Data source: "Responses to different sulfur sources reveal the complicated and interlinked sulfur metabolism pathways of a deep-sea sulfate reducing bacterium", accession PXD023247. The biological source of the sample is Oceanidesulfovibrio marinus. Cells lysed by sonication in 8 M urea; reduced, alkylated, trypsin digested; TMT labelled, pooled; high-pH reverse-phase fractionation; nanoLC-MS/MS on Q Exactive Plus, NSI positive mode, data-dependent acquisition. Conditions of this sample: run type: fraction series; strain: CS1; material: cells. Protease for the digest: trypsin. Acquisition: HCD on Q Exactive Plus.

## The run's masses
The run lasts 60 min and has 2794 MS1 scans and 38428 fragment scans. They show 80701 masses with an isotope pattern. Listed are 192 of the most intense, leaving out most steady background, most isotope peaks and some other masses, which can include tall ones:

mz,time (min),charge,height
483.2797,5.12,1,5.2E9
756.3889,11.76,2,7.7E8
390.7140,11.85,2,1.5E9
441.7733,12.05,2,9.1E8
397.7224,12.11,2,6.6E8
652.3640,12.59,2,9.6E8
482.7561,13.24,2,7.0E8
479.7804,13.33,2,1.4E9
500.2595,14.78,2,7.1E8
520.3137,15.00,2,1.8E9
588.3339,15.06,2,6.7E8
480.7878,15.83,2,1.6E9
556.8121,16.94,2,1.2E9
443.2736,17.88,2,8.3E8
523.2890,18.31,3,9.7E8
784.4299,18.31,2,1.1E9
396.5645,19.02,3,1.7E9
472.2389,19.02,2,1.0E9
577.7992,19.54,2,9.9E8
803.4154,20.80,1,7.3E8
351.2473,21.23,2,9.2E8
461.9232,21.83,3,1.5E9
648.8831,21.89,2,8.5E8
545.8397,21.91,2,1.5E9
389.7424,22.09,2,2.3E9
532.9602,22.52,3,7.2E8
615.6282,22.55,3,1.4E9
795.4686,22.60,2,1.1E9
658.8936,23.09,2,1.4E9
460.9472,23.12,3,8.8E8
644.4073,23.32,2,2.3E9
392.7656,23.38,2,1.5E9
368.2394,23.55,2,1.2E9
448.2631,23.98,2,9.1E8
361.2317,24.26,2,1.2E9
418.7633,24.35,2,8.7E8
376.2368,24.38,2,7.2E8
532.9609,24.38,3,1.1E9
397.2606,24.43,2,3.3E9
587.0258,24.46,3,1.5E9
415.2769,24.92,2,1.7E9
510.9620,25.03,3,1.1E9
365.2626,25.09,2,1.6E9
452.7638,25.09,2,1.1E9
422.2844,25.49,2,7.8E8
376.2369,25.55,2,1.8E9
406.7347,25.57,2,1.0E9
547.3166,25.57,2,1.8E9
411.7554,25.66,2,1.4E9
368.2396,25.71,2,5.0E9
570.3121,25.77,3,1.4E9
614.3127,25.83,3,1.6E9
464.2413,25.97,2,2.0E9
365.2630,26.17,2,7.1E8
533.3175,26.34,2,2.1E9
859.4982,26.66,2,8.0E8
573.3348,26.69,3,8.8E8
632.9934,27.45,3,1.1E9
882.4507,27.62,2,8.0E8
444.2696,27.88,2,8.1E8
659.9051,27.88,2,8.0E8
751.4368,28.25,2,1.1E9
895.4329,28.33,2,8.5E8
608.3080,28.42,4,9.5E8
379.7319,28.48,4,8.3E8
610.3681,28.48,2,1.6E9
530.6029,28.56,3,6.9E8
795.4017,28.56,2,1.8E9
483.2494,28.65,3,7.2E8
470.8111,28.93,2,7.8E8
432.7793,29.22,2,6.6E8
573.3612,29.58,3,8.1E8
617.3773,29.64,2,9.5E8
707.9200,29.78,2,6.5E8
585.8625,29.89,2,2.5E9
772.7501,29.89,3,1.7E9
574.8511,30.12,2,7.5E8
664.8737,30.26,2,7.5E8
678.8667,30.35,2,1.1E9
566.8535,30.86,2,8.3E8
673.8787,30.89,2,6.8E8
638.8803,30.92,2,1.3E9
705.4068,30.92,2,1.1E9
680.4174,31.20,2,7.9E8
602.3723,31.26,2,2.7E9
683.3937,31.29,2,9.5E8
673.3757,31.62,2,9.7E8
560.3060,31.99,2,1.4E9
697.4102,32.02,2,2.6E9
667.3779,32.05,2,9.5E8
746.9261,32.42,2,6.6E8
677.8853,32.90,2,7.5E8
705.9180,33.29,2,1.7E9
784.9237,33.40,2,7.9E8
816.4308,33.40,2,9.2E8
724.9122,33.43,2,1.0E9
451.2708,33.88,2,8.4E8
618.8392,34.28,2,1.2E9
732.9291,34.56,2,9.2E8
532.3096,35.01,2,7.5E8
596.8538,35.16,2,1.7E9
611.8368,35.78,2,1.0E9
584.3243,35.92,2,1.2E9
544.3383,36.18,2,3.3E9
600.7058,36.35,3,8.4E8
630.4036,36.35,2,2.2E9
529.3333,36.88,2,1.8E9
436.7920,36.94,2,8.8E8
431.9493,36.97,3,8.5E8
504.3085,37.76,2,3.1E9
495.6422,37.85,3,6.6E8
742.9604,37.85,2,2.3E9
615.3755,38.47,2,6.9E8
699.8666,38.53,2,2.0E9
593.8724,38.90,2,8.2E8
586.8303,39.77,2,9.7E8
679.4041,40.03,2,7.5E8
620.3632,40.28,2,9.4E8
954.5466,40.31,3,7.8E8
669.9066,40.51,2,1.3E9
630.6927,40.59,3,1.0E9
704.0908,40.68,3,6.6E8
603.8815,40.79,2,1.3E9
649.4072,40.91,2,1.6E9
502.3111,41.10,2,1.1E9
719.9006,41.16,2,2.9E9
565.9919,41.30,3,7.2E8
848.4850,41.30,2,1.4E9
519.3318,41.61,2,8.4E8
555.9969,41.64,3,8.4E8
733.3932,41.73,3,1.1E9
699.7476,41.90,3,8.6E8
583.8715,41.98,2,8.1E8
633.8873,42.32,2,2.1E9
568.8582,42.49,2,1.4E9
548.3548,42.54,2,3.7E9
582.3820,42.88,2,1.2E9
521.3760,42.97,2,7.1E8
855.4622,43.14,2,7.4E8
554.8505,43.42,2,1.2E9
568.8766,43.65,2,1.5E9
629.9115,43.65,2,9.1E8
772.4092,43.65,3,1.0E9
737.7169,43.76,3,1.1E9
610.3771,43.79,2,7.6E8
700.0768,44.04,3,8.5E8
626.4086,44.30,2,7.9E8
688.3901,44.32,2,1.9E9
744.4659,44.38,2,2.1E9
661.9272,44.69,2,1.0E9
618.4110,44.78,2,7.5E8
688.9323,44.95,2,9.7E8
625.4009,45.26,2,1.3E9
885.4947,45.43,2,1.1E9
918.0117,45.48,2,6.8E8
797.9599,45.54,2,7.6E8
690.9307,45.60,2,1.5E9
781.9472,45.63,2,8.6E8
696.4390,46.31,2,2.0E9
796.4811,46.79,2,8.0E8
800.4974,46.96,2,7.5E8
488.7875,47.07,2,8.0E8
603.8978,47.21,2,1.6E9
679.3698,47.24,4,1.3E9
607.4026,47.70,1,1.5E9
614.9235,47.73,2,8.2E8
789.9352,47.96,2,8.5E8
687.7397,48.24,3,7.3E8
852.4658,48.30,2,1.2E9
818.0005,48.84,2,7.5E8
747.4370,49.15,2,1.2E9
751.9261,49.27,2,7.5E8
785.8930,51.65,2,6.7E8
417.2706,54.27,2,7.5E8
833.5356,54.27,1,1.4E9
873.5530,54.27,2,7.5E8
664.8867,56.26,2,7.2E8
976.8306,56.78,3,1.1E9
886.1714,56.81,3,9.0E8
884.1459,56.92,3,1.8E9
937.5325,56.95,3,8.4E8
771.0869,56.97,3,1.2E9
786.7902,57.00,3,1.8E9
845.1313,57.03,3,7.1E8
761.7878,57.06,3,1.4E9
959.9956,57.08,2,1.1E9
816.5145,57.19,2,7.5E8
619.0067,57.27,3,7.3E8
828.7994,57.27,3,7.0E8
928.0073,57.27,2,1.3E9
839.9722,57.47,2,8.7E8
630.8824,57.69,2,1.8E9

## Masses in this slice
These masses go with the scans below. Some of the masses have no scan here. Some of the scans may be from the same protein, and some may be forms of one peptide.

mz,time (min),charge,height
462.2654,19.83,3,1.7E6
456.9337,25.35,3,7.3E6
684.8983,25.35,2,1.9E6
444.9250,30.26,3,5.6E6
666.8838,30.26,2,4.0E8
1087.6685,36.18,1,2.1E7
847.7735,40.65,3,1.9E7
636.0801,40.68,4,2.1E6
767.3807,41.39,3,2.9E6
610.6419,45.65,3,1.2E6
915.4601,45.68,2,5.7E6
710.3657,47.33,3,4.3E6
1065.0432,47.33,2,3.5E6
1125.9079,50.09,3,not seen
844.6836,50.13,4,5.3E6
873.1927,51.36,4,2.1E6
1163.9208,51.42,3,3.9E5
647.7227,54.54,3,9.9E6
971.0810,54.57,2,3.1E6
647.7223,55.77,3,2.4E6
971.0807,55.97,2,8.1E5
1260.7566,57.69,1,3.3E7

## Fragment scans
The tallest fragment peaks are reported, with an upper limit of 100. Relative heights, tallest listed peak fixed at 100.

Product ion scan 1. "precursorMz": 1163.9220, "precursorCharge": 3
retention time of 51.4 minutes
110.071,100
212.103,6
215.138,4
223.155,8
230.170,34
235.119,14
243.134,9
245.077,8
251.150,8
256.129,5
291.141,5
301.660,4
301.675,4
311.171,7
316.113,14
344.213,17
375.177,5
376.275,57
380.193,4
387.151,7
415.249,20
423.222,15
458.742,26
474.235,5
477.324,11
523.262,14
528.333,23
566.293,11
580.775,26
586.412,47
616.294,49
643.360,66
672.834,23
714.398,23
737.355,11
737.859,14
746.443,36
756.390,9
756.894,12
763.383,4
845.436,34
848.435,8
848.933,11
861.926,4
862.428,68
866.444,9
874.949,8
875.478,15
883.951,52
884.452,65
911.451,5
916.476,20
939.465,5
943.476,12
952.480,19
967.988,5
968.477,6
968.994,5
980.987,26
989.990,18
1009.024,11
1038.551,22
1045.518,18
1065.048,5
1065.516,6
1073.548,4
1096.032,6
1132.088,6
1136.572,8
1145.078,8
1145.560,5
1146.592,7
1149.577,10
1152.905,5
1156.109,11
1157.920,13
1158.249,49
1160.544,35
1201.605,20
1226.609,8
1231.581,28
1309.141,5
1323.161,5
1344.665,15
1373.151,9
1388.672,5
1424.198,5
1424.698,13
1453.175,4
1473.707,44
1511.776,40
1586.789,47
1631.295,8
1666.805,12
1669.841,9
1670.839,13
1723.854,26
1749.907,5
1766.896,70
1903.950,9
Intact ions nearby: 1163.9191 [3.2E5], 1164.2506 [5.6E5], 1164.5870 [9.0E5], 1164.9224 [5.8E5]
Peak labels:
y1 +K[+229.1629]: 376.275
y3 +PI: 586.412
y4 +C[+57.0215]: 746.443
y5 +E: 875.478
y6 +Y: 1038.551
y7 +Y: 1201.605
y10 +PNV: 1511.776
y10²⁺: 756.390
y12 +GT: 1669.841
y13 +P: 1766.896
y13²⁺: 883.951
y14 +H: 1903.950
y14²⁺: 952.480
y15²⁺ +I: 1009.024
y16²⁺ +E: 1073.548
y21²⁺: 1323.161
y22²⁺ +M: 1388.672
y23²⁺ +A: 1424.198
b1 +[+229.1629]-N: 344.213
b2 +A: 415.249
b3 +L: 528.333
b4 +D: 643.360
b5 +A: 714.398
b6 +M: 845.436
b7 +A: 916.476
b8 +E: 1045.518
b9 +D: 1160.544
b10 +A: 1231.581
b11 +I: 1344.665
b12 +E: 1473.707
b13 +I: 1586.789
b14 +H: 1723.854
b14²⁺: 862.428
b16²⁺ +PG: 939.465
b17²⁺ +T: 989.990
b20²⁺ +PNV: 1145.078
b21²⁺ +Y: 1226.609
y13-H2O²⁺: 874.949
y14-H2O²⁺: 943.476
b17-H2O²⁺: 980.987
precursor-H2O³⁺: 1157.920
precursor-NH3³⁺: 1158.249
int. PN: 212.103
int. IE-CO: 215.138
int. IH-CO: 223.155
int. HP: 235.119
int. IE: 243.134
int. ED: 245.077
int. IH: 251.150
int. PGT: 256.129
int. PNV: 311.171
int. AED: 316.113
int. EIH: 380.193
int. AEDA: 387.151
int. PNVY: 474.235
int. PGTPNV: 566.293
Imm-H: 110.071
cleaved tag: 230.170
y10²⁺ 13C: 756.894
y13²⁺ 13C: 884.452
y23²⁺ 13C: 1424.698
y12 13C: 1670.839
Peptide call: [+229.1629]-NALDAMAEDAIEIHPGTPNVYYEC[+57.0215]PIK[+229.1629]
Estimated probability: 99%

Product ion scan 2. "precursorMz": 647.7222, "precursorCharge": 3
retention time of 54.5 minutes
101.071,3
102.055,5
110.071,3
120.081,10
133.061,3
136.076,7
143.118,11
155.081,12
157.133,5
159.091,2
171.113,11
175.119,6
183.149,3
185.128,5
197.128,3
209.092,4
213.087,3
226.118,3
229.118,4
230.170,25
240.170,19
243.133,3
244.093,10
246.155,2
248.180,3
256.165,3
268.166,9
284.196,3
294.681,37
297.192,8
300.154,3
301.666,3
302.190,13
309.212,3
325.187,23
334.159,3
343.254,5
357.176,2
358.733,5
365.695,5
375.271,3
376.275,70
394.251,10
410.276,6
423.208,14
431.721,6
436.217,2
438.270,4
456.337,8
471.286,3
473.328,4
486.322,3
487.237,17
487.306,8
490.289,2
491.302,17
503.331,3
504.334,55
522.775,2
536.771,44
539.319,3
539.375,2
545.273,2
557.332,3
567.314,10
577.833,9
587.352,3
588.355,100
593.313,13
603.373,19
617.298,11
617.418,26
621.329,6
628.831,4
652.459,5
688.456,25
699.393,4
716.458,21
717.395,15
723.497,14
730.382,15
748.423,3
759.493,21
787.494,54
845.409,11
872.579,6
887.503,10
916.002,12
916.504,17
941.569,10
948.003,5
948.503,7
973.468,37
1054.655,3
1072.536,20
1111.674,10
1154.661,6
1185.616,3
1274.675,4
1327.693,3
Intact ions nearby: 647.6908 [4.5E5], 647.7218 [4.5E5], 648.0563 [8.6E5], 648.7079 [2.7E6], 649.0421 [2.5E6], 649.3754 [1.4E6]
Peak labels:
y1 +K[+229.1629]: 376.275
y2 +D: 491.302
y2²⁺: 246.155
y3 +P: 588.355
y3²⁺: 294.681
y4 +E: 717.395
y6 +GL: 887.503
y9 +PGI: 1154.661
y9²⁺: 577.833
b1 +[+229.1629]-L: 343.254
b2 +L: 456.337
b3 +M[+15.9949]: 603.373
b4 +I: 716.458
b5 +A: 787.494
b7 +PG: 941.569
b8 +I: 1054.655
b9 +G: 1111.674
y4-H2O: 699.393
b3-CH4SO: 539.375
b4-CH4SO: 652.459
b5-CH4SO: 723.497
int. APG: 226.118
int. PGI: 268.166
int. IGL: 284.196
int. GLE: 300.154
int. PGIG: 325.187
int. PGIGL: 438.270
int. PGIGLE: 567.314
Imm-E: 102.055
cleaved tag: 230.170
Peptide call: [+229.1629]-LLM[+15.9949]IAPGIGLEPDK[+229.1629]
Estimated probability: 99%

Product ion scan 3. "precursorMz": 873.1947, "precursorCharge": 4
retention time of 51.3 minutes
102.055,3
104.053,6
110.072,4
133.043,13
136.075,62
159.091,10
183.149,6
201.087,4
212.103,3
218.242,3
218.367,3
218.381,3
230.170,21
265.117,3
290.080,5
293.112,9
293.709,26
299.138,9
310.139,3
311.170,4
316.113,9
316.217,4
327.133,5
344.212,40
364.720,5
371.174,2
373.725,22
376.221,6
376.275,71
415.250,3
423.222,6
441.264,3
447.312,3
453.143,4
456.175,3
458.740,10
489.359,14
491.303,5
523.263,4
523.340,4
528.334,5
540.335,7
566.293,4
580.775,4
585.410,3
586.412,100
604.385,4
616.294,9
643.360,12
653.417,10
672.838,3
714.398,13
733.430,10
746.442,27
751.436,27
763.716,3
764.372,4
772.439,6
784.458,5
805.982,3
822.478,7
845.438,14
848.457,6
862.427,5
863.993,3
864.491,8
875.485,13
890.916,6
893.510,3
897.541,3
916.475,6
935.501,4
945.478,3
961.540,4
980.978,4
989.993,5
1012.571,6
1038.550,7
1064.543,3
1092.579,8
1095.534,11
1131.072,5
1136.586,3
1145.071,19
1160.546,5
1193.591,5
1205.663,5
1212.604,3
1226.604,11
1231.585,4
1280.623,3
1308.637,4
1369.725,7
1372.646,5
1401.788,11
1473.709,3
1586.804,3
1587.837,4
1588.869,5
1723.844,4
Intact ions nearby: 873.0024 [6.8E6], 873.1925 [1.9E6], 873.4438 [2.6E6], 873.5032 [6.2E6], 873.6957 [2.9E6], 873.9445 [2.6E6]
Same neutral mass as scan 1, in a different charge state and at about the same time. Shared peaks include that scan's b17²⁺, b20²⁺, b21²⁺, y1, y3, y4, y5 and y6.
Peak labels:
y1 +K[+229.1629]: 376.275
y2 +I: 489.359
y3 +P: 586.412
y3²⁺: 293.709
y4 +C[+57.0215]: 746.442
y4²⁺: 373.725
y5 +E: 875.485
y6 +Y: 1038.550
b1 +[+229.1629]-N: 344.212
b2 +A: 415.250
b3 +L: 528.334
b4 +D: 643.360
b5 +A: 714.398
b6 +M: 845.438
b7 +A: 916.475
b9 +ED: 1160.546
b10 +A: 1231.585
b12 +IE: 1473.709
b13 +I: 1586.804
b14 +H: 1723.844
b14²⁺: 862.427
b17²⁺ +PGT: 989.993
b19²⁺ +PN: 1095.534
b20²⁺ +V: 1145.071
b21²⁺ +Y: 1226.604
b23²⁺ +YE: 1372.646
y16-H2O²⁺: 1064.543
b17-H2O²⁺: 980.978
a1: 316.217
int. AE: 201.087
int. PN: 212.103
int. YE-CO: 265.117
int. EC[+57.0215]: 290.080
int. YE: 293.112
int. YY-CO: 299.138
int. PNV: 311.170
int. AED: 316.113
int. YY: 327.133
int. C[+57.0215]PI: 371.174
int. YEC[+57.0215]: 453.143
int. YYE: 456.175
int. PGTPNV: 566.293
Imm-E: 102.055
Imm-M: 104.053
Imm-H: 110.072
Imm-C(cam): 133.043
Imm-Y: 136.075
cleaved tag: 230.170
Peptide call: [+229.1629]-NALDAMAEDAIEIHPGTPNVYYEC[+57.0215]PIK[+229.1629]
Estimated probability: 99%

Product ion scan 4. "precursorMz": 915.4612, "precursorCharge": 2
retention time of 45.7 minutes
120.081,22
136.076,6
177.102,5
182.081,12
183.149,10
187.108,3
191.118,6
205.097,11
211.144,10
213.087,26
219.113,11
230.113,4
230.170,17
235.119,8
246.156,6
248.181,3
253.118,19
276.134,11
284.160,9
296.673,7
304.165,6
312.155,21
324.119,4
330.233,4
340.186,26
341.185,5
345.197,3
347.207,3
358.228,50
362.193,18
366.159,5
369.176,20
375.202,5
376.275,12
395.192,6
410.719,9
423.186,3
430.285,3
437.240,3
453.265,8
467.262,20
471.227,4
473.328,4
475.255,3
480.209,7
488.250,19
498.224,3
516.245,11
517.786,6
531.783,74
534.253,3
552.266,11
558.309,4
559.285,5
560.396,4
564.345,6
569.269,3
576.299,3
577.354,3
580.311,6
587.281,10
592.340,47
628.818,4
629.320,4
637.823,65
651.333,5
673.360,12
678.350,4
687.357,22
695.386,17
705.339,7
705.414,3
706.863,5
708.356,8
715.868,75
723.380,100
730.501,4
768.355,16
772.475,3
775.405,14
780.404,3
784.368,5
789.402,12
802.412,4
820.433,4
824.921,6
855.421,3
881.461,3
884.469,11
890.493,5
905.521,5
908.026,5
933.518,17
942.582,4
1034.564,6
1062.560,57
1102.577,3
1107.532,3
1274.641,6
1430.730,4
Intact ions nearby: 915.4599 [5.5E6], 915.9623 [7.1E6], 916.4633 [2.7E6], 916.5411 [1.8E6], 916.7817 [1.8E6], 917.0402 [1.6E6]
Peak labels:
y1 +Y: 182.081
y2 +A: 253.118
y7: 768.355
y10 +PIE: 1107.532
b1 +[+229.1629]-Q: 358.228
b3 +PH: 592.340
b4 +M: 723.380
b5 +P: 820.433
b6 +I: 933.518
b7 +E: 1062.560
b7²⁺: 531.783
b8²⁺ +P: 580.311
b9 +D: 1274.641
b9²⁺: 637.823
b10²⁺ +V: 687.357
b11 +G: 1430.730
b11²⁺: 715.868
b12²⁺ +F: 789.402
b13²⁺ +A: 824.921
b9-H2O²⁺: 628.818
b10-H2O²⁺: 678.350
b11-H2O²⁺: 706.863
b12-H2O²⁺: 780.404
a1: 330.233
a3: 564.345
a4: 695.386
a6: 905.521
a7: 1034.564
int. GF-CO: 177.102
int. PI-CO: 183.149
int. FA-CO: 191.118
int. GF: 205.097
int. PI: 211.144
int. PD: 213.087
int. FA: 219.113
int. PH: 235.119
int. GFA: 276.134
int. VGF: 304.165
int. PDV: 312.155
int. PIE: 340.186
int. PHM: 366.159
int. PDVG: 369.176
int. VGFA: 375.202
int. PIEP: 437.240
int. MPIE: 471.227
int. PDVGF: 516.245
int. PIEPD: 552.266
int. PHMPI: 576.299
int. PDVGFA: 587.281
int. PIEPDV: 651.333
int. PHMPIE: 705.339
Imm-F: 120.081
Imm-Y: 136.076
cleaved tag: 230.170
b9-H2O²⁺ 13C: 629.320
Peptide call: [+229.1629]-QPHMPIEPDVGFAY
Estimated probability: 99%

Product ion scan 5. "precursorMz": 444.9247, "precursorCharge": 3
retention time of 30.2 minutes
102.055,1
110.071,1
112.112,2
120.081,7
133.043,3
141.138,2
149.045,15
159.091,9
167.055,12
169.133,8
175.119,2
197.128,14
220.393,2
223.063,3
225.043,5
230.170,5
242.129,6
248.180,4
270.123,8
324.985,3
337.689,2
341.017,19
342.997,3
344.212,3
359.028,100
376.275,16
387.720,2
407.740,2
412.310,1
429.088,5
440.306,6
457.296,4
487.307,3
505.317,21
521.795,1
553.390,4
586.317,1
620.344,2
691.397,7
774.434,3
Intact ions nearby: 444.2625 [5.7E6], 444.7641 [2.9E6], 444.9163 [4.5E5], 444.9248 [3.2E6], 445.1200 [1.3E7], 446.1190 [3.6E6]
Peak labels:
y1 +K[+229.1629]: 376.275
y2 +E: 505.317
y3 +D: 620.344
b2 +[+229.1629]-PI: 440.306
b3 +L: 553.390
y2-H2O: 487.307
a2: 412.310
Imm-E: 102.055
Imm-C(cam): 133.043
cleaved tag: 230.170
Peptide call: [+229.1629]-PILC[+57.0215]DEK[+229.1629]
Estimated probability: 99%

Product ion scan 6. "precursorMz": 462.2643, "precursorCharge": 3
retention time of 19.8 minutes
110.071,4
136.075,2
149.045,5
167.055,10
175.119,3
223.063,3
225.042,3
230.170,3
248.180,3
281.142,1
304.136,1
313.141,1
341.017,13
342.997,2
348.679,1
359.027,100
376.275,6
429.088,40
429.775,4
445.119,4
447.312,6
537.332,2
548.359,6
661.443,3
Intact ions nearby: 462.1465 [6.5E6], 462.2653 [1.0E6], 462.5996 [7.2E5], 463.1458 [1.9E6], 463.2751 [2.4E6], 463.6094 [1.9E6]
Peak labels:
y1 +K[+229.1629]: 376.275
y2 +A: 447.312
y3 +T: 548.359
y4 +L: 661.443
b6²⁺: 313.141
b6-H2O²⁺: 304.136
Imm-H: 110.071
cleaved tag: 230.170
Peptide call: M[+15.9949]PGVHSVLTAK[+229.1629]
Estimated probability: 70%
Could also be: MP[+15.9949]GVHSVLTAK[+229.1629] (10%); another sequence or form (20%)
The fragments leave the site open.

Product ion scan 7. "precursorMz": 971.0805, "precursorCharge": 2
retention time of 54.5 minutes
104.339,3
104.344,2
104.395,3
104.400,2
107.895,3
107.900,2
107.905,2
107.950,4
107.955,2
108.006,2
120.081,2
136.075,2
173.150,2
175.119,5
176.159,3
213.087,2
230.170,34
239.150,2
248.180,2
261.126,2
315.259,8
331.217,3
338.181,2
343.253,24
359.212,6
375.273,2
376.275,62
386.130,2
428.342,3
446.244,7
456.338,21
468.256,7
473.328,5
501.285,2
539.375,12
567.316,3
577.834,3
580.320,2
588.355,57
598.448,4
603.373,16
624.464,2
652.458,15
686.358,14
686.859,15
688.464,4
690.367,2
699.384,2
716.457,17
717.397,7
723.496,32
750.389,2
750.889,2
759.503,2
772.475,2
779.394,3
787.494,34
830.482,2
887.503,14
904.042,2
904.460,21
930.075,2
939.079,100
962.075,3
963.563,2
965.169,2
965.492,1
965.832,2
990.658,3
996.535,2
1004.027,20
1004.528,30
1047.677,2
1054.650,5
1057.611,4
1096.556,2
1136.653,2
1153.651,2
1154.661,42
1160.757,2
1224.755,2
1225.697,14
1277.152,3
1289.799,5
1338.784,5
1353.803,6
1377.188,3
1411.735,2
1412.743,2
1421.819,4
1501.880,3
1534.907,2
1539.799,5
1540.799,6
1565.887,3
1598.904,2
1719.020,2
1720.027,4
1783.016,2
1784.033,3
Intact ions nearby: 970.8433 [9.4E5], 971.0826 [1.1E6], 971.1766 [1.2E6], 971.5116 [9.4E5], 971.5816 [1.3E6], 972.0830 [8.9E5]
Same neutral mass as scan 2, at another charge and at about the same time. Shared peaks include that scan's b5, b8, y1, y3, y4, y6, y9 and y9²⁺.
Peak labels:
y1 +K[+229.1629]: 376.275
y3 +PD: 588.355
y4 +E: 717.397
y5 +L: 830.482
y6 +G: 887.503
y8 +GI: 1057.611
y9 +P: 1154.661
y9²⁺: 577.834
y10 +A: 1225.697
y11 +I: 1338.784
y13 +LM[+15.9949]: 1598.904
b1 +[+229.1629]-L: 343.253
b2 +L: 456.338
b3 +M[+15.9949]: 603.373
b4 +I: 716.457
b5 +A: 787.494
b8 +PGI: 1054.650
b10 +GL: 1224.755
b11 +E: 1353.803
b13 +PD: 1565.887
y4-H2O: 699.384
y9-H2O: 1136.653
y12-CH4SO: 1421.819
y13-CH4SO: 1534.907
b3-CH4SO: 539.375
b4-CH4SO: 652.458
b5-CH4SO: 723.496
b8-CH4SO: 990.658
b9-CH4SO: 1047.677
b10-CH4SO: 1160.757
b11-CH4SO: 1289.799
b13-CH4SO: 1501.880
a1: 315.259
a2: 428.342
a4: 688.464
a5: 759.503
precursor-CH4SO²⁺: 939.079
precursor-H2O²⁺: 962.075
int. PD: 213.087
int. LM[+15.9949]: 261.126
int. PGIGLE: 567.316
cleaved tag: 230.170
Peptide call: [+229.1629]-LLM[+15.9949]IAPGIGLEPDK[+229.1629]
Estimated probability: 99%

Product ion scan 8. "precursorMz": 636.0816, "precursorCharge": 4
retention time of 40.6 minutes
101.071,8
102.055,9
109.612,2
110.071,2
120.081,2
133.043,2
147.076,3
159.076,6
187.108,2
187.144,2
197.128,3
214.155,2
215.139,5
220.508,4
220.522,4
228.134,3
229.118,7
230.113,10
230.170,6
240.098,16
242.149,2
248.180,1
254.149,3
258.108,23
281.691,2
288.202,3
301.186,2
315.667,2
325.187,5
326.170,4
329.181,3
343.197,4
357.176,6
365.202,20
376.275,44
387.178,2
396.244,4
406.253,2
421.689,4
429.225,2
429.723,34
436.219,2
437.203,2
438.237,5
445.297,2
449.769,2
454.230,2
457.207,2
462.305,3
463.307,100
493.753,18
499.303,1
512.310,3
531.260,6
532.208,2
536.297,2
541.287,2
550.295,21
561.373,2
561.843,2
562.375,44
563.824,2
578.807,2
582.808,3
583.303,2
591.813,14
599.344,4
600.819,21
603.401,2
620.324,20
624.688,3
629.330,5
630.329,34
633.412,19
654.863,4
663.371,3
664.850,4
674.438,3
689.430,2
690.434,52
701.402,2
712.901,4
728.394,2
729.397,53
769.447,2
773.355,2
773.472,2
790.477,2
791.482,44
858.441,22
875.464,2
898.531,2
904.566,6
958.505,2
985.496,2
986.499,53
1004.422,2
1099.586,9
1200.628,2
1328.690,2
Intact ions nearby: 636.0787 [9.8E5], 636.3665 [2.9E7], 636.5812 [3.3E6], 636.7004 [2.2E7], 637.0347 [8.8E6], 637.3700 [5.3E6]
Peak labels:
y1 +K[+229.1629]: 376.275
y3 +NI: 603.401
y4 +A: 674.438
y5²⁺ +H: 406.253
y6 +S: 898.531
y6²⁺: 449.769
y7²⁺ +V: 499.303
y8²⁺ +E: 563.824
y9²⁺ +A: 599.344
y10²⁺ +Q: 663.371
y11²⁺ +V: 712.901
y12²⁺ +L: 769.447
b5: 532.208
b7 +LQ: 773.355
b9 +C[+57.0215]A: 1004.422
y10-NH3²⁺: 654.863
Imm-Q: 101.071
Imm-E: 102.055
Imm-H: 110.071
Imm-C(cam): 133.043
cleaved tag: 230.170
Peptide call: M[+15.9949]PADTLQC[+57.0215]ALVQAEVSHANIK[+229.1629]
Estimated probability: 90%

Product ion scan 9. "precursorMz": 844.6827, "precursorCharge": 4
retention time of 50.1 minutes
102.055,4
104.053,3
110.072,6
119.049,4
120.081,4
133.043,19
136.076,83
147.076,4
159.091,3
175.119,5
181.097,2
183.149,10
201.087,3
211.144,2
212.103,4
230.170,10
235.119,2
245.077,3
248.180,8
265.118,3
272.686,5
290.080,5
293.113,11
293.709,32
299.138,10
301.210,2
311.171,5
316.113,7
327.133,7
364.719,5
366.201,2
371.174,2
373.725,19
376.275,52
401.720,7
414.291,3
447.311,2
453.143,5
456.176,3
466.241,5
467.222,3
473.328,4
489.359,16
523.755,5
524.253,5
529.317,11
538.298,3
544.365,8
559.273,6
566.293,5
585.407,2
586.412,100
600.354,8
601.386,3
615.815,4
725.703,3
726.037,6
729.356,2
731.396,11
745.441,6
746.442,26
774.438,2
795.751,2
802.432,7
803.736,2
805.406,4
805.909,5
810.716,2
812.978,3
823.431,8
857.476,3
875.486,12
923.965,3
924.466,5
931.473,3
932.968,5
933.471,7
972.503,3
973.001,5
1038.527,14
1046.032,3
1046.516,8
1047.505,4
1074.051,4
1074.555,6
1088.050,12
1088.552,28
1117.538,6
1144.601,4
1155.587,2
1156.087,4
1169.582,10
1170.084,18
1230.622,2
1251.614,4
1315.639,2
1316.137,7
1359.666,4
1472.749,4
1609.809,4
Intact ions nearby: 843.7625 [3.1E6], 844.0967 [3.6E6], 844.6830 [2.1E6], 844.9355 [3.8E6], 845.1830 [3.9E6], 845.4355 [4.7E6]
Compared with scan 1, the neutral mass is about 114.04 Da lighter. Shared peaks include scan 1's y1, y3, y4 and y5. Shifted by that mass: scan 1's b2 to 301.210 (b1 here), b3 to 414.291 (b2 here), b4 to 529.317 (b3 here), b5 to 600.354 (b4 here), b6 to 731.396 (b5 here).
Peak labels:
y1 +K[+229.1629]: 376.275
y2 +I: 489.359
y3 +P: 586.412
y3²⁺: 293.709
y4 +C[+57.0215]: 746.442
y4²⁺: 373.725
y5 +E: 875.486
b1 +[+229.1629]-A: 301.210
b2 +L: 414.291
b3 +D: 529.317
b4 +A: 600.354
b5 +M: 731.396
b6 +A: 802.432
b7 +E: 931.473
b9 +DA: 1117.538
b10 +I: 1230.622
b11 +E: 1359.666
b12 +I: 1472.749
b13 +H: 1609.809
b13²⁺: 805.406
b16²⁺ +PGT: 932.968
b19²⁺ +PNV: 1088.050
b20²⁺ +Y: 1169.582
b22²⁺ +YE: 1315.639
y5-H2O: 857.476
b16-H2O²⁺: 923.965
a6: 774.438
int. PI-CO: 183.149
int. AE: 201.087
int. PI: 211.144
int. PN: 212.103
int. HP: 235.119
int. ED: 245.077
int. YE-CO: 265.118
int. EC[+57.0215]: 290.080
int. YE: 293.113
int. YY-CO: 299.138
int. PNV: 311.171
int. AED: 316.113
int. YY: 327.133
int. C[+57.0215]PI: 371.174
int. YEC[+57.0215]: 453.143
int. YYE: 456.176
int. PGTPN: 467.222
int. PGTPNV: 566.293
Imm-E: 102.055
Imm-M: 104.053
Imm-H: 110.072
Imm-C(cam): 133.043
Imm-Y: 136.076
cleaved tag: 230.170
b13²⁺ 13C: 805.909
b16-H2O²⁺ 13C: 924.466
b16²⁺ 13C: 933.471
b19²⁺ 13C: 1088.552
b20²⁺ 13C: 1170.084
Peptide call: [+229.1629]-ALDAMAEDAIEIHPGTPNVYYEC[+57.0215]PIK[+229.1629]
Estimated probability: 99%

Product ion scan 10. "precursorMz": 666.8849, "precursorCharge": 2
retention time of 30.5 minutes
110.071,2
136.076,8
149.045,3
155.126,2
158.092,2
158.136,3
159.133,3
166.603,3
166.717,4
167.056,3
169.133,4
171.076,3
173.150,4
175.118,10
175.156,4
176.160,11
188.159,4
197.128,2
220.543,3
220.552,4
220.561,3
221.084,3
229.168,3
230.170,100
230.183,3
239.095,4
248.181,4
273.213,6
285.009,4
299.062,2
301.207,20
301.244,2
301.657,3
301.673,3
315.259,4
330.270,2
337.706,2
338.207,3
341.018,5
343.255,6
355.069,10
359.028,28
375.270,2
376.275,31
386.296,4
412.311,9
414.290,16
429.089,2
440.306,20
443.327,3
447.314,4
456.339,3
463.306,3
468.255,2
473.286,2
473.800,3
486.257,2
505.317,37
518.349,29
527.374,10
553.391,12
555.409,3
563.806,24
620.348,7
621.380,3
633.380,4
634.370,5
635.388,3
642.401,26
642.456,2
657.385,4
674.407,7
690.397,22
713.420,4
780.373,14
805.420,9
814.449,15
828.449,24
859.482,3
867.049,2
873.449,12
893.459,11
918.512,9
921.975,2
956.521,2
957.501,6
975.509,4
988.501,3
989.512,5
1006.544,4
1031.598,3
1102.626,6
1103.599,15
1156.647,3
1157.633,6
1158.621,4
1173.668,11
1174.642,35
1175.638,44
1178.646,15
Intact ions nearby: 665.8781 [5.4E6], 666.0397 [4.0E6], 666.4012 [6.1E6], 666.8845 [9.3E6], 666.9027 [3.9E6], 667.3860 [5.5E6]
The same neutral mass as scan 5, at another charge and at about the same time. Recurring here: scan 5's b2, b3, y1, y2 and y3.
Peak labels:
y1 +K[+229.1629]: 376.275
y2 +E: 505.317
y3 +D: 620.348
y4 +C[+57.0215]: 780.373
y5 +L: 893.459
y6 +I: 1006.544
b2 +[+229.1629]-PI: 440.306
b3 +L: 553.391
b4 +C[+57.0215]: 713.420
b5 +D: 828.449
y6-NH3: 989.512
a2: 412.311
cleaved tag: 230.170
Peptide call: [+229.1629]-PILC[+57.0215]DEK[+229.1629]
Estimated probability: 99%

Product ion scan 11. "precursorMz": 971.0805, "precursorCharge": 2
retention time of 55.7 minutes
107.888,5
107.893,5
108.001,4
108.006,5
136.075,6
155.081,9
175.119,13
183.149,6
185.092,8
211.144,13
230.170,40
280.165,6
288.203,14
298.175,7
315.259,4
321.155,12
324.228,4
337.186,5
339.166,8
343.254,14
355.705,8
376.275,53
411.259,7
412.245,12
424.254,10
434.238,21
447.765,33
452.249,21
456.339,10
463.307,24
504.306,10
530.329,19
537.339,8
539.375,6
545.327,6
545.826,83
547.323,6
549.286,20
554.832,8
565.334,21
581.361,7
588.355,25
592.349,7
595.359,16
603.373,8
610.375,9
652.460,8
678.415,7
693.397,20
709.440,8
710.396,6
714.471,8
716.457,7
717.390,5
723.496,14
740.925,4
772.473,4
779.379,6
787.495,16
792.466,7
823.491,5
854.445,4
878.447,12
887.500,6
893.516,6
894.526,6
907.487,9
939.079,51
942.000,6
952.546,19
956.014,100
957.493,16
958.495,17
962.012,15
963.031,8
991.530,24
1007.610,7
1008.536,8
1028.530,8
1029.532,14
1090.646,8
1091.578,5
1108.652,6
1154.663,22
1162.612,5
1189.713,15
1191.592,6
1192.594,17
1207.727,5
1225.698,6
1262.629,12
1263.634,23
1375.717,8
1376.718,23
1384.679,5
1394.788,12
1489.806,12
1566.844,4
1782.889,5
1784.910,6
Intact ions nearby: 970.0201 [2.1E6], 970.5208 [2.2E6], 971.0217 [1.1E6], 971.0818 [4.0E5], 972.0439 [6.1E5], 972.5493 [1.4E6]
The same precursor as scan 7. Shared peaks include that scan's b3, b4, b5, y1, y3, y6, y9 and y10.
Peak labels:
y1 +K[+229.1629]: 376.275
y3 +PD: 588.355
y6 +GLE: 887.500
y9 +PGI: 1154.663
y10 +A: 1225.698
b1 +[+229.1629]-L: 343.254
b2 +L: 456.339
b3 +M[+15.9949]: 603.373
b4 +I: 716.457
b5 +A: 787.495
b3-CH4SO: 539.375
b4-CH4SO: 652.460
b5-CH4SO: 723.496
a1: 315.259
precursor-CH4SO²⁺: 939.079
cleaved tag: 230.170
Peptide call: [+229.1629]-LLM[+15.9949]IAPGIGLEPDK[+229.1629]
Estimated probability: 90%

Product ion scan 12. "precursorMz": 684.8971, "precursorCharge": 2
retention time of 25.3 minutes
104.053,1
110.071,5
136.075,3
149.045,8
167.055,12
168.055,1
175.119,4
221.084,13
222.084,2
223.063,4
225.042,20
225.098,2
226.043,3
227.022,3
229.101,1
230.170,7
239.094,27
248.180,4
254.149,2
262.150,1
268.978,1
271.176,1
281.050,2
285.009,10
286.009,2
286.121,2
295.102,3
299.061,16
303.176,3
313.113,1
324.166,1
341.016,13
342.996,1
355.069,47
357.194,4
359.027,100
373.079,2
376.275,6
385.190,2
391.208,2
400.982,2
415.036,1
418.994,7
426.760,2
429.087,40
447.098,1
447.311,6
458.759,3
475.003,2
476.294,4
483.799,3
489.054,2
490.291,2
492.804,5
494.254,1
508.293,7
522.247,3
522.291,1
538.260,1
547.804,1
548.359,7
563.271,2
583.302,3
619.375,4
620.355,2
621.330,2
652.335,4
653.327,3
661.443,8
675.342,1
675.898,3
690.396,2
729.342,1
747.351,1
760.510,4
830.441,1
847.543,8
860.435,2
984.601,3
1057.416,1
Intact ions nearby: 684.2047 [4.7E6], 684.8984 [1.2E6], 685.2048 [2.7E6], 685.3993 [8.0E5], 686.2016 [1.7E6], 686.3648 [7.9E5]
Peak labels:
y1 +K[+229.1629]: 376.275
y2 +A: 447.311
y3 +T: 548.359
y4 +L: 661.443
y5 +V: 760.510
y6 +S: 847.543
y7 +H: 984.601
y7²⁺: 492.804
y10²⁺ +PGV: 619.375
b2 +MP: 229.101
b3 +G: 286.121
b4 +V: 385.190
b5 +H: 522.247
y7-H2O²⁺: 483.799
a4: 357.194
a5: 494.254
Imm-M: 104.053
Imm-H: 110.071
cleaved tag: 230.170
Peptide call: MPGVHSVLTAK[+229.1629]
Estimated probability: 90%

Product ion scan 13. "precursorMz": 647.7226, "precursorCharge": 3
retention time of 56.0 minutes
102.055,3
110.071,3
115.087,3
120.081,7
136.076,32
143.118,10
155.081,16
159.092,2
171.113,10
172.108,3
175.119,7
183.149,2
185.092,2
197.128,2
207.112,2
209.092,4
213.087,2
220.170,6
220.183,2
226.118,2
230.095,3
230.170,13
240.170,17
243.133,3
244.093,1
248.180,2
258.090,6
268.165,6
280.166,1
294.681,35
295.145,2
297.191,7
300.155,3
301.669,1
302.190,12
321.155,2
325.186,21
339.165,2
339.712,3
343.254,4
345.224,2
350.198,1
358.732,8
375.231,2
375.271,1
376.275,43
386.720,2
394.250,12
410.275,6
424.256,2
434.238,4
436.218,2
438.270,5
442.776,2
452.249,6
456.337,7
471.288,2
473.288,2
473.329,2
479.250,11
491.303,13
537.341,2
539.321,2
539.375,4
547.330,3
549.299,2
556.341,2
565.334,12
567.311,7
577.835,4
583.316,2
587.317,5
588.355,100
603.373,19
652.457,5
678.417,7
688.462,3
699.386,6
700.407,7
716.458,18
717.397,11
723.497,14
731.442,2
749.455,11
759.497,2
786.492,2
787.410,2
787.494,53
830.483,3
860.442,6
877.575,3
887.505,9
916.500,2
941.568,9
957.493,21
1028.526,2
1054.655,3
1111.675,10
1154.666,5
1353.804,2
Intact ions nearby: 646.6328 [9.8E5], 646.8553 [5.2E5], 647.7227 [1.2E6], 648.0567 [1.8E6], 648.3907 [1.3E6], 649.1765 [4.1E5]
The same neutral mass as scan 7, at another charge. Shared peaks include that scan's b11, y1, y3, y4, y5, y6, y9 and y9²⁺.
Peak labels:
y1 +K[+229.1629]: 376.275
y2 +D: 491.303
y3 +P: 588.355
y3²⁺: 294.681
y4 +E: 717.397
y5 +L: 830.483
y6 +G: 887.505
y9 +PGI: 1154.666
y9²⁺: 577.835
b1 +[+229.1629]-L: 343.254
b2 +L: 456.337
b3 +M[+15.9949]: 603.373
b4 +I: 716.458
b5 +A: 787.494
b7 +PG: 941.568
b8 +I: 1054.655
b9 +G: 1111.675
b11 +LE: 1353.804
y2-H2O: 473.288
y4-H2O: 699.386
y4-H2O²⁺: 350.198
b3-CH4SO: 539.375
b4-CH4SO: 652.457
b5-CH4SO: 723.497
b7-CH4SO: 877.575
a4: 688.462
a5: 759.497
int. GI-CO: 143.118
int. PG: 155.081
int. GI: 171.113
int. PD-CO: 185.092
int. PD: 213.087
int. APG: 226.118
int. LE: 243.133
int. PGI: 268.165
int. GLE: 300.155
int. PGIG: 325.186
int. PGIGL: 438.270
int. PGIGLE: 567.311
Imm-E: 102.055
cleaved tag: 230.170
Peptide call: [+229.1629]-LLM[+15.9949]IAPGIGLEPDK[+229.1629]
Estimated probability: 99%

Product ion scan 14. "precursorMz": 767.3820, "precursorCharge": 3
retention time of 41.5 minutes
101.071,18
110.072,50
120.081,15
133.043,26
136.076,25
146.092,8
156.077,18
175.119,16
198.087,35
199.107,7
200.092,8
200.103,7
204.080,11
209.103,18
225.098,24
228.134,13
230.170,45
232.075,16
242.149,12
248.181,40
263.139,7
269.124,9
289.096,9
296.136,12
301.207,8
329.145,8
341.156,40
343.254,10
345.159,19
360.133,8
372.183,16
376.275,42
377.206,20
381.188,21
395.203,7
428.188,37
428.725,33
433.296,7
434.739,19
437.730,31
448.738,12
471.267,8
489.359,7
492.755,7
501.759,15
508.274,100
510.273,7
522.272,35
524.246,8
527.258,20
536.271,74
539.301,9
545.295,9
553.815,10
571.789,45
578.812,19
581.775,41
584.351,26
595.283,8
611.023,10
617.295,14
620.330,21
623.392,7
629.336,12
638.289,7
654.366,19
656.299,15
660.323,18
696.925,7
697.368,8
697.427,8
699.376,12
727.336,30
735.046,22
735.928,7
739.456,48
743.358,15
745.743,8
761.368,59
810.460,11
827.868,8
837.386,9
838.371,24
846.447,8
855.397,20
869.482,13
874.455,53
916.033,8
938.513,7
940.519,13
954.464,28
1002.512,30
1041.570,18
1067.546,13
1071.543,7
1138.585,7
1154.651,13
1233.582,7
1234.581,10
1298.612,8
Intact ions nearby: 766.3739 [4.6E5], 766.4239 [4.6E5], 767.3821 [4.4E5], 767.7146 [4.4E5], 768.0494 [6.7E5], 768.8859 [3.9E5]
Peak labels:
y3 +HAN: 341.156
y4 +S: 428.188
y5 +V: 527.258
y6 +E: 656.299
y7 +A: 727.336
y8 +Q: 855.397
y9 +V: 954.464
y10 +L: 1067.546
y11 +A: 1138.585
y12 +C[+57.0215]: 1298.612
b1 +[+229.1629]-M[+15.9949]: 377.206
b3 +PA: 545.295
b4 +D: 660.323
b5 +T: 761.368
b6 +L: 874.455
b7 +Q: 1002.512
b9 +C[+57.0215]A: 1233.582
y6-H2O: 638.289
y8-H2O: 837.386
y8-NH3: 838.371
b5-CH4SO: 697.368
b5-H2O: 743.358
b6-CH4SO: 810.460
b7-CH4SO: 938.513
int. SHA: 296.136
int. QAE: 329.145
int. C[+57.0215]AL: 345.159
int. QC[+57.0215]A: 360.133
int. VSHA: 395.203
Imm-Q: 101.071
Imm-H: 110.072
Imm-C(cam): 133.043
cleaved tag: 230.170
b9 13C: 1234.581
Peptide call: [+229.1629]-M[+15.9949]PADTLQC[+57.0215]ALVQAEVSHAN
Estimated probability: 99%

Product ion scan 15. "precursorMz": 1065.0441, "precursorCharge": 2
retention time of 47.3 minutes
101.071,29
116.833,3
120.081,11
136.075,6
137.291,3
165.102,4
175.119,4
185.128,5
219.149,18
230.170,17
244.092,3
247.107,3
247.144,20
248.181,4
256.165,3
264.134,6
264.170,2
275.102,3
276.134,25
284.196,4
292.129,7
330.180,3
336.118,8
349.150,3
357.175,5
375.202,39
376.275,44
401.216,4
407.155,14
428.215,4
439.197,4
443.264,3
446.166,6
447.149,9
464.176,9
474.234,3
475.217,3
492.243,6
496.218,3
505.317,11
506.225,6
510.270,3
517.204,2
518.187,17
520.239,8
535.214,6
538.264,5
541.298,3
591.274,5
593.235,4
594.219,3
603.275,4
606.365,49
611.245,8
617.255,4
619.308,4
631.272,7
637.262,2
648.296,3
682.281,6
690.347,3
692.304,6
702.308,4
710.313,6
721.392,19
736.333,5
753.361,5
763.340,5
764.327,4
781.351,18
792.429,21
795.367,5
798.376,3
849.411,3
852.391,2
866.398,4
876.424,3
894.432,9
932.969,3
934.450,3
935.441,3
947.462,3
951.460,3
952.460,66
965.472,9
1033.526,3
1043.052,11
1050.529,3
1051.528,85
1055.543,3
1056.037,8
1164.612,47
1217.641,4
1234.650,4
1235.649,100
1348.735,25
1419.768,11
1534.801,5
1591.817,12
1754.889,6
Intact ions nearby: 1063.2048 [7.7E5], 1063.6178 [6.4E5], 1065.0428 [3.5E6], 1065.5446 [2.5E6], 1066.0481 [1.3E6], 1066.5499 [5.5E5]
Peak labels:
y1 +K[+229.1629]: 376.275
y2 +E: 505.317
y3 +T: 606.365
y4 +D: 721.392
y5 +A: 792.429
y6 +C[+57.0215]: 952.460
y7 +V: 1051.528
y8 +I: 1164.612
y9 +A: 1235.649
y10 +I: 1348.735
y11 +A: 1419.768
y12 +D: 1534.801
y13 +G: 1591.817
y14 +Y: 1754.889
b2 +VF: 247.144
b3 +Q: 375.202
b4 +Y: 538.264
b6 +GD: 710.313
b7 +A: 781.351
b8 +I: 894.432
b9 +A: 965.472
y6-H2O: 934.450
y6-NH3: 935.441
y7-H2O: 1033.526
y9-H2O: 1217.641
y15-H2O²⁺: 932.969
b6-H2O: 692.304
b7-H2O: 763.340
b7-NH3: 764.327
b8-H2O: 876.424
b9-H2O: 947.462
a2: 219.149
a4: 510.270
a7: 753.361
precursor-H2O²⁺: 1056.037
int. AI: 185.128
int. GDA: 244.092
int. AIA: 256.165
int. QY-CO: 264.134
int. FQ: 276.134
int. AIV: 284.196
int. QY: 292.129
int. YGD: 336.118
int. QYG: 349.150
int. GDAI: 357.175
int. YGDA: 407.155
int. FQY: 439.197
int. VC[+57.0215]AD: 446.166
int. QYGD: 464.176
int. FQYG: 496.218
Imm-Q: 101.071
Imm-F: 120.081
Imm-Y: 136.075
cleaved tag: 230.170
Peptide call: VFQYGDAIAIVC[+57.0215]ADTEK[+229.1629]
Estimated probability: 99%

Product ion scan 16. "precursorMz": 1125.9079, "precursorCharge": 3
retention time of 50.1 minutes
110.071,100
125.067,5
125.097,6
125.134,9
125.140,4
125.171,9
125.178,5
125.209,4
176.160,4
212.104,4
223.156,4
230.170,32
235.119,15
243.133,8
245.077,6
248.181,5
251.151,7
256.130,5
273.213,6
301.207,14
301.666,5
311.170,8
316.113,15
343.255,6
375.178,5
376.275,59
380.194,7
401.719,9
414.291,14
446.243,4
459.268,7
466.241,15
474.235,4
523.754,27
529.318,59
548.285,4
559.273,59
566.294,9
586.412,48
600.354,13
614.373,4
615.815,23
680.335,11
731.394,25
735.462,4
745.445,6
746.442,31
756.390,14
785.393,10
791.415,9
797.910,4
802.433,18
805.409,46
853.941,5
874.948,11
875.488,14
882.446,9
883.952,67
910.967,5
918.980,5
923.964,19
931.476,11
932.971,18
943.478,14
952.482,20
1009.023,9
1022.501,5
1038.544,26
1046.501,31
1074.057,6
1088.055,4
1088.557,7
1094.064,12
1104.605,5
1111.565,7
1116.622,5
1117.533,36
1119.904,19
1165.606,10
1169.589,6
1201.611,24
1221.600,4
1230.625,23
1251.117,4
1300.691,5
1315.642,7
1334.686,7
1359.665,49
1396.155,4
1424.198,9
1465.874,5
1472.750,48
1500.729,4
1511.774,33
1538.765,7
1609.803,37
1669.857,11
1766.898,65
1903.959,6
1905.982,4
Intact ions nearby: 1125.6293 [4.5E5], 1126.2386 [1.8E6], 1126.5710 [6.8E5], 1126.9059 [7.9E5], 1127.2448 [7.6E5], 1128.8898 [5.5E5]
The same neutral mass as scan 9, in a different charge state and at about the same time. Recurring here: scan 9's b16²⁺, b19²⁺, b20²⁺, b22²⁺, y1, y3, y4 and y5.
Peak labels:
y1 +K[+229.1629]: 376.275
y3 +PI: 586.412
y4 +C[+57.0215]: 746.442
y5 +E: 875.488
y6 +Y: 1038.544
y7 +Y: 1201.611
y8 +V: 1300.691
y10 +PN: 1511.774
y10²⁺: 756.390
y12 +GT: 1669.857
y13 +P: 1766.898
y13²⁺: 883.952
y14 +H: 1903.959
y14²⁺: 952.482
y15²⁺ +I: 1009.023
y18²⁺ +AIE: 1165.606
y23²⁺: 1424.198
b1 +[+229.1629]-A: 301.207
b2 +L: 414.291
b3 +D: 529.318
b4 +A: 600.354
b5 +M: 731.394
b6 +A: 802.433
b7 +E: 931.476
b8 +D: 1046.501
b9 +A: 1117.533
b10 +I: 1230.625
b11 +E: 1359.665
b12 +I: 1472.750
b13 +H: 1609.803
b13²⁺: 805.409
b14²⁺ +P: 853.941
b15²⁺ +G: 882.446
b16²⁺ +T: 932.971
b19²⁺ +PNV: 1088.055
b20²⁺ +Y: 1169.589
b21²⁺ +Y: 1251.117
b22²⁺ +E: 1315.642
b25²⁺ +C[+57.0215]PI: 1500.729
y11-H2O²⁺: 797.910
y13-H2O²⁺: 874.948
y14-H2O²⁺: 943.478
b16-H2O²⁺: 923.964
a1: 273.213
precursor-H2O³⁺: 1119.904
int. PN: 212.104
int. IH-CO: 223.156
int. HP: 235.119
int. IE: 243.133
int. ED: 245.077
int. IH: 251.151
int. PGT: 256.130
int. PNV: 311.170
int. AED: 316.113
int. EIH: 380.194
int. PNVY: 474.235
int. PGTPNV: 566.294
Imm-H: 110.071
cleaved tag: 230.170
b19²⁺ 13C: 1088.557
Peptide call: [+229.1629]-ALDAMAEDAIEIHPGTPNVYYEC[+57.0215]PIK[+229.1629]
Estimated probability: 99%

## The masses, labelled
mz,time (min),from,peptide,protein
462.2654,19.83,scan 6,M[+15.9949]PGVHSVLTAK[+229.1629] (uncertain),"2Fe-2S iron-sulfur cluster binding domain-containing protein (A0ABX6NH41), if the peptide is right"
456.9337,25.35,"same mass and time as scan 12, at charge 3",MPGVHSVLTAK[+229.1629],2Fe-2S iron-sulfur cluster binding domain-containing protein (A0ABX6NH41)
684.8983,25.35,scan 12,MPGVHSVLTAK[+229.1629],2Fe-2S iron-sulfur cluster binding domain-containing protein (A0ABX6NH41)
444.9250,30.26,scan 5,[+229.1629]-PILC[+57.0215]DEK[+229.1629],2Fe-2S iron-sulfur cluster binding domain-containing protein (A0ABX6NH41)
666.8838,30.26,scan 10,[+229.1629]-PILC[+57.0215]DEK[+229.1629],2Fe-2S iron-sulfur cluster binding domain-containing protein (A0ABX6NH41)
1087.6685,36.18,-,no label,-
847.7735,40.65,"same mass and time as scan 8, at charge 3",M[+15.9949]PADTLQC[+57.0215]ALVQAEVSHANIK[+229.1629],2Fe-2S iron-sulfur cluster binding domain-containing protein (A0ABX6NH41)
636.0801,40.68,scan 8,M[+15.9949]PADTLQC[+57.0215]ALVQAEVSHANIK[+229.1629],2Fe-2S iron-sulfur cluster binding domain-containing protein (A0ABX6NH41)
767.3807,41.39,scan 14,[+229.1629]-M[+15.9949]PADTLQC[+57.0215]ALVQAEVSHAN,2Fe-2S iron-sulfur cluster binding domain-containing protein (A0ABX6NH41)
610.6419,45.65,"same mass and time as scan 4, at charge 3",[+229.1629]-QPHMPIEPDVGFAY,2Fe-2S iron-sulfur cluster binding domain-containing protein (A0ABX6NH41)
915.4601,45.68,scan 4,[+229.1629]-QPHMPIEPDVGFAY,2Fe-2S iron-sulfur cluster binding domain-containing protein (A0ABX6NH41)
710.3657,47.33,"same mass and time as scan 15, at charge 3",VFQYGDAIAIVC[+57.0215]ADTEK[+229.1629],2Fe-2S iron-sulfur cluster binding domain-containing protein (A0ABX6NH41)
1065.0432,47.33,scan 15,VFQYGDAIAIVC[+57.0215]ADTEK[+229.1629],2Fe-2S iron-sulfur cluster binding domain-containing protein (A0ABX6NH41)
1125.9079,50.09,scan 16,[+229.1629]-ALDAMAEDAIEIHPGTPNVYYEC[+57.0215]PIK[+229.1629],2Fe-2S iron-sulfur cluster binding domain-containing protein (A0ABX6NH41)
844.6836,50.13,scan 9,[+229.1629]-ALDAMAEDAIEIHPGTPNVYYEC[+57.0215]PIK[+229.1629],2Fe-2S iron-sulfur cluster binding domain-containing protein (A0ABX6NH41)
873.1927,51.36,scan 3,[+229.1629]-NALDAMAEDAIEIHPGTPNVYYEC[+57.0215]PIK[+229.1629],2Fe-2S iron-sulfur cluster binding domain-containing protein (A0ABX6NH41)
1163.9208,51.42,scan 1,[+229.1629]-NALDAMAEDAIEIHPGTPNVYYEC[+57.0215]PIK[+229.1629],2Fe-2S iron-sulfur cluster binding domain-containing protein (A0ABX6NH41)
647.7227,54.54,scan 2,[+229.1629]-LLM[+15.9949]IAPGIGLEPDK[+229.1629],2Fe-2S iron-sulfur cluster binding domain-containing protein (A0ABX6NH41)
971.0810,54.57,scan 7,[+229.1629]-LLM[+15.9949]IAPGIGLEPDK[+229.1629],2Fe-2S iron-sulfur cluster binding domain-containing protein (A0ABX6NH41)
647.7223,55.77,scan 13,[+229.1629]-LLM[+15.9949]IAPGIGLEPDK[+229.1629],2Fe-2S iron-sulfur cluster binding domain-containing protein (A0ABX6NH41)
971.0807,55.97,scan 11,[+229.1629]-LLM[+15.9949]IAPGIGLEPDK[+229.1629],2Fe-2S iron-sulfur cluster binding domain-containing protein (A0ABX6NH41)
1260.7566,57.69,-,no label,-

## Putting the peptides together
- Scans 1, 2, 3, 4, 5, 7, 8, 9, 10, 11, 12, 13, 14, 15 and 16: 9 peptides of 2Fe-2S iron-sulfur cluster binding domain-containing protein (E8L03_11880, A0ABX6NH41). These scans cover residues 203-223, 233-243, 268-291, 312-338, 363-376 and 396-409 of its 907 residues. Scan 6 may belong here too.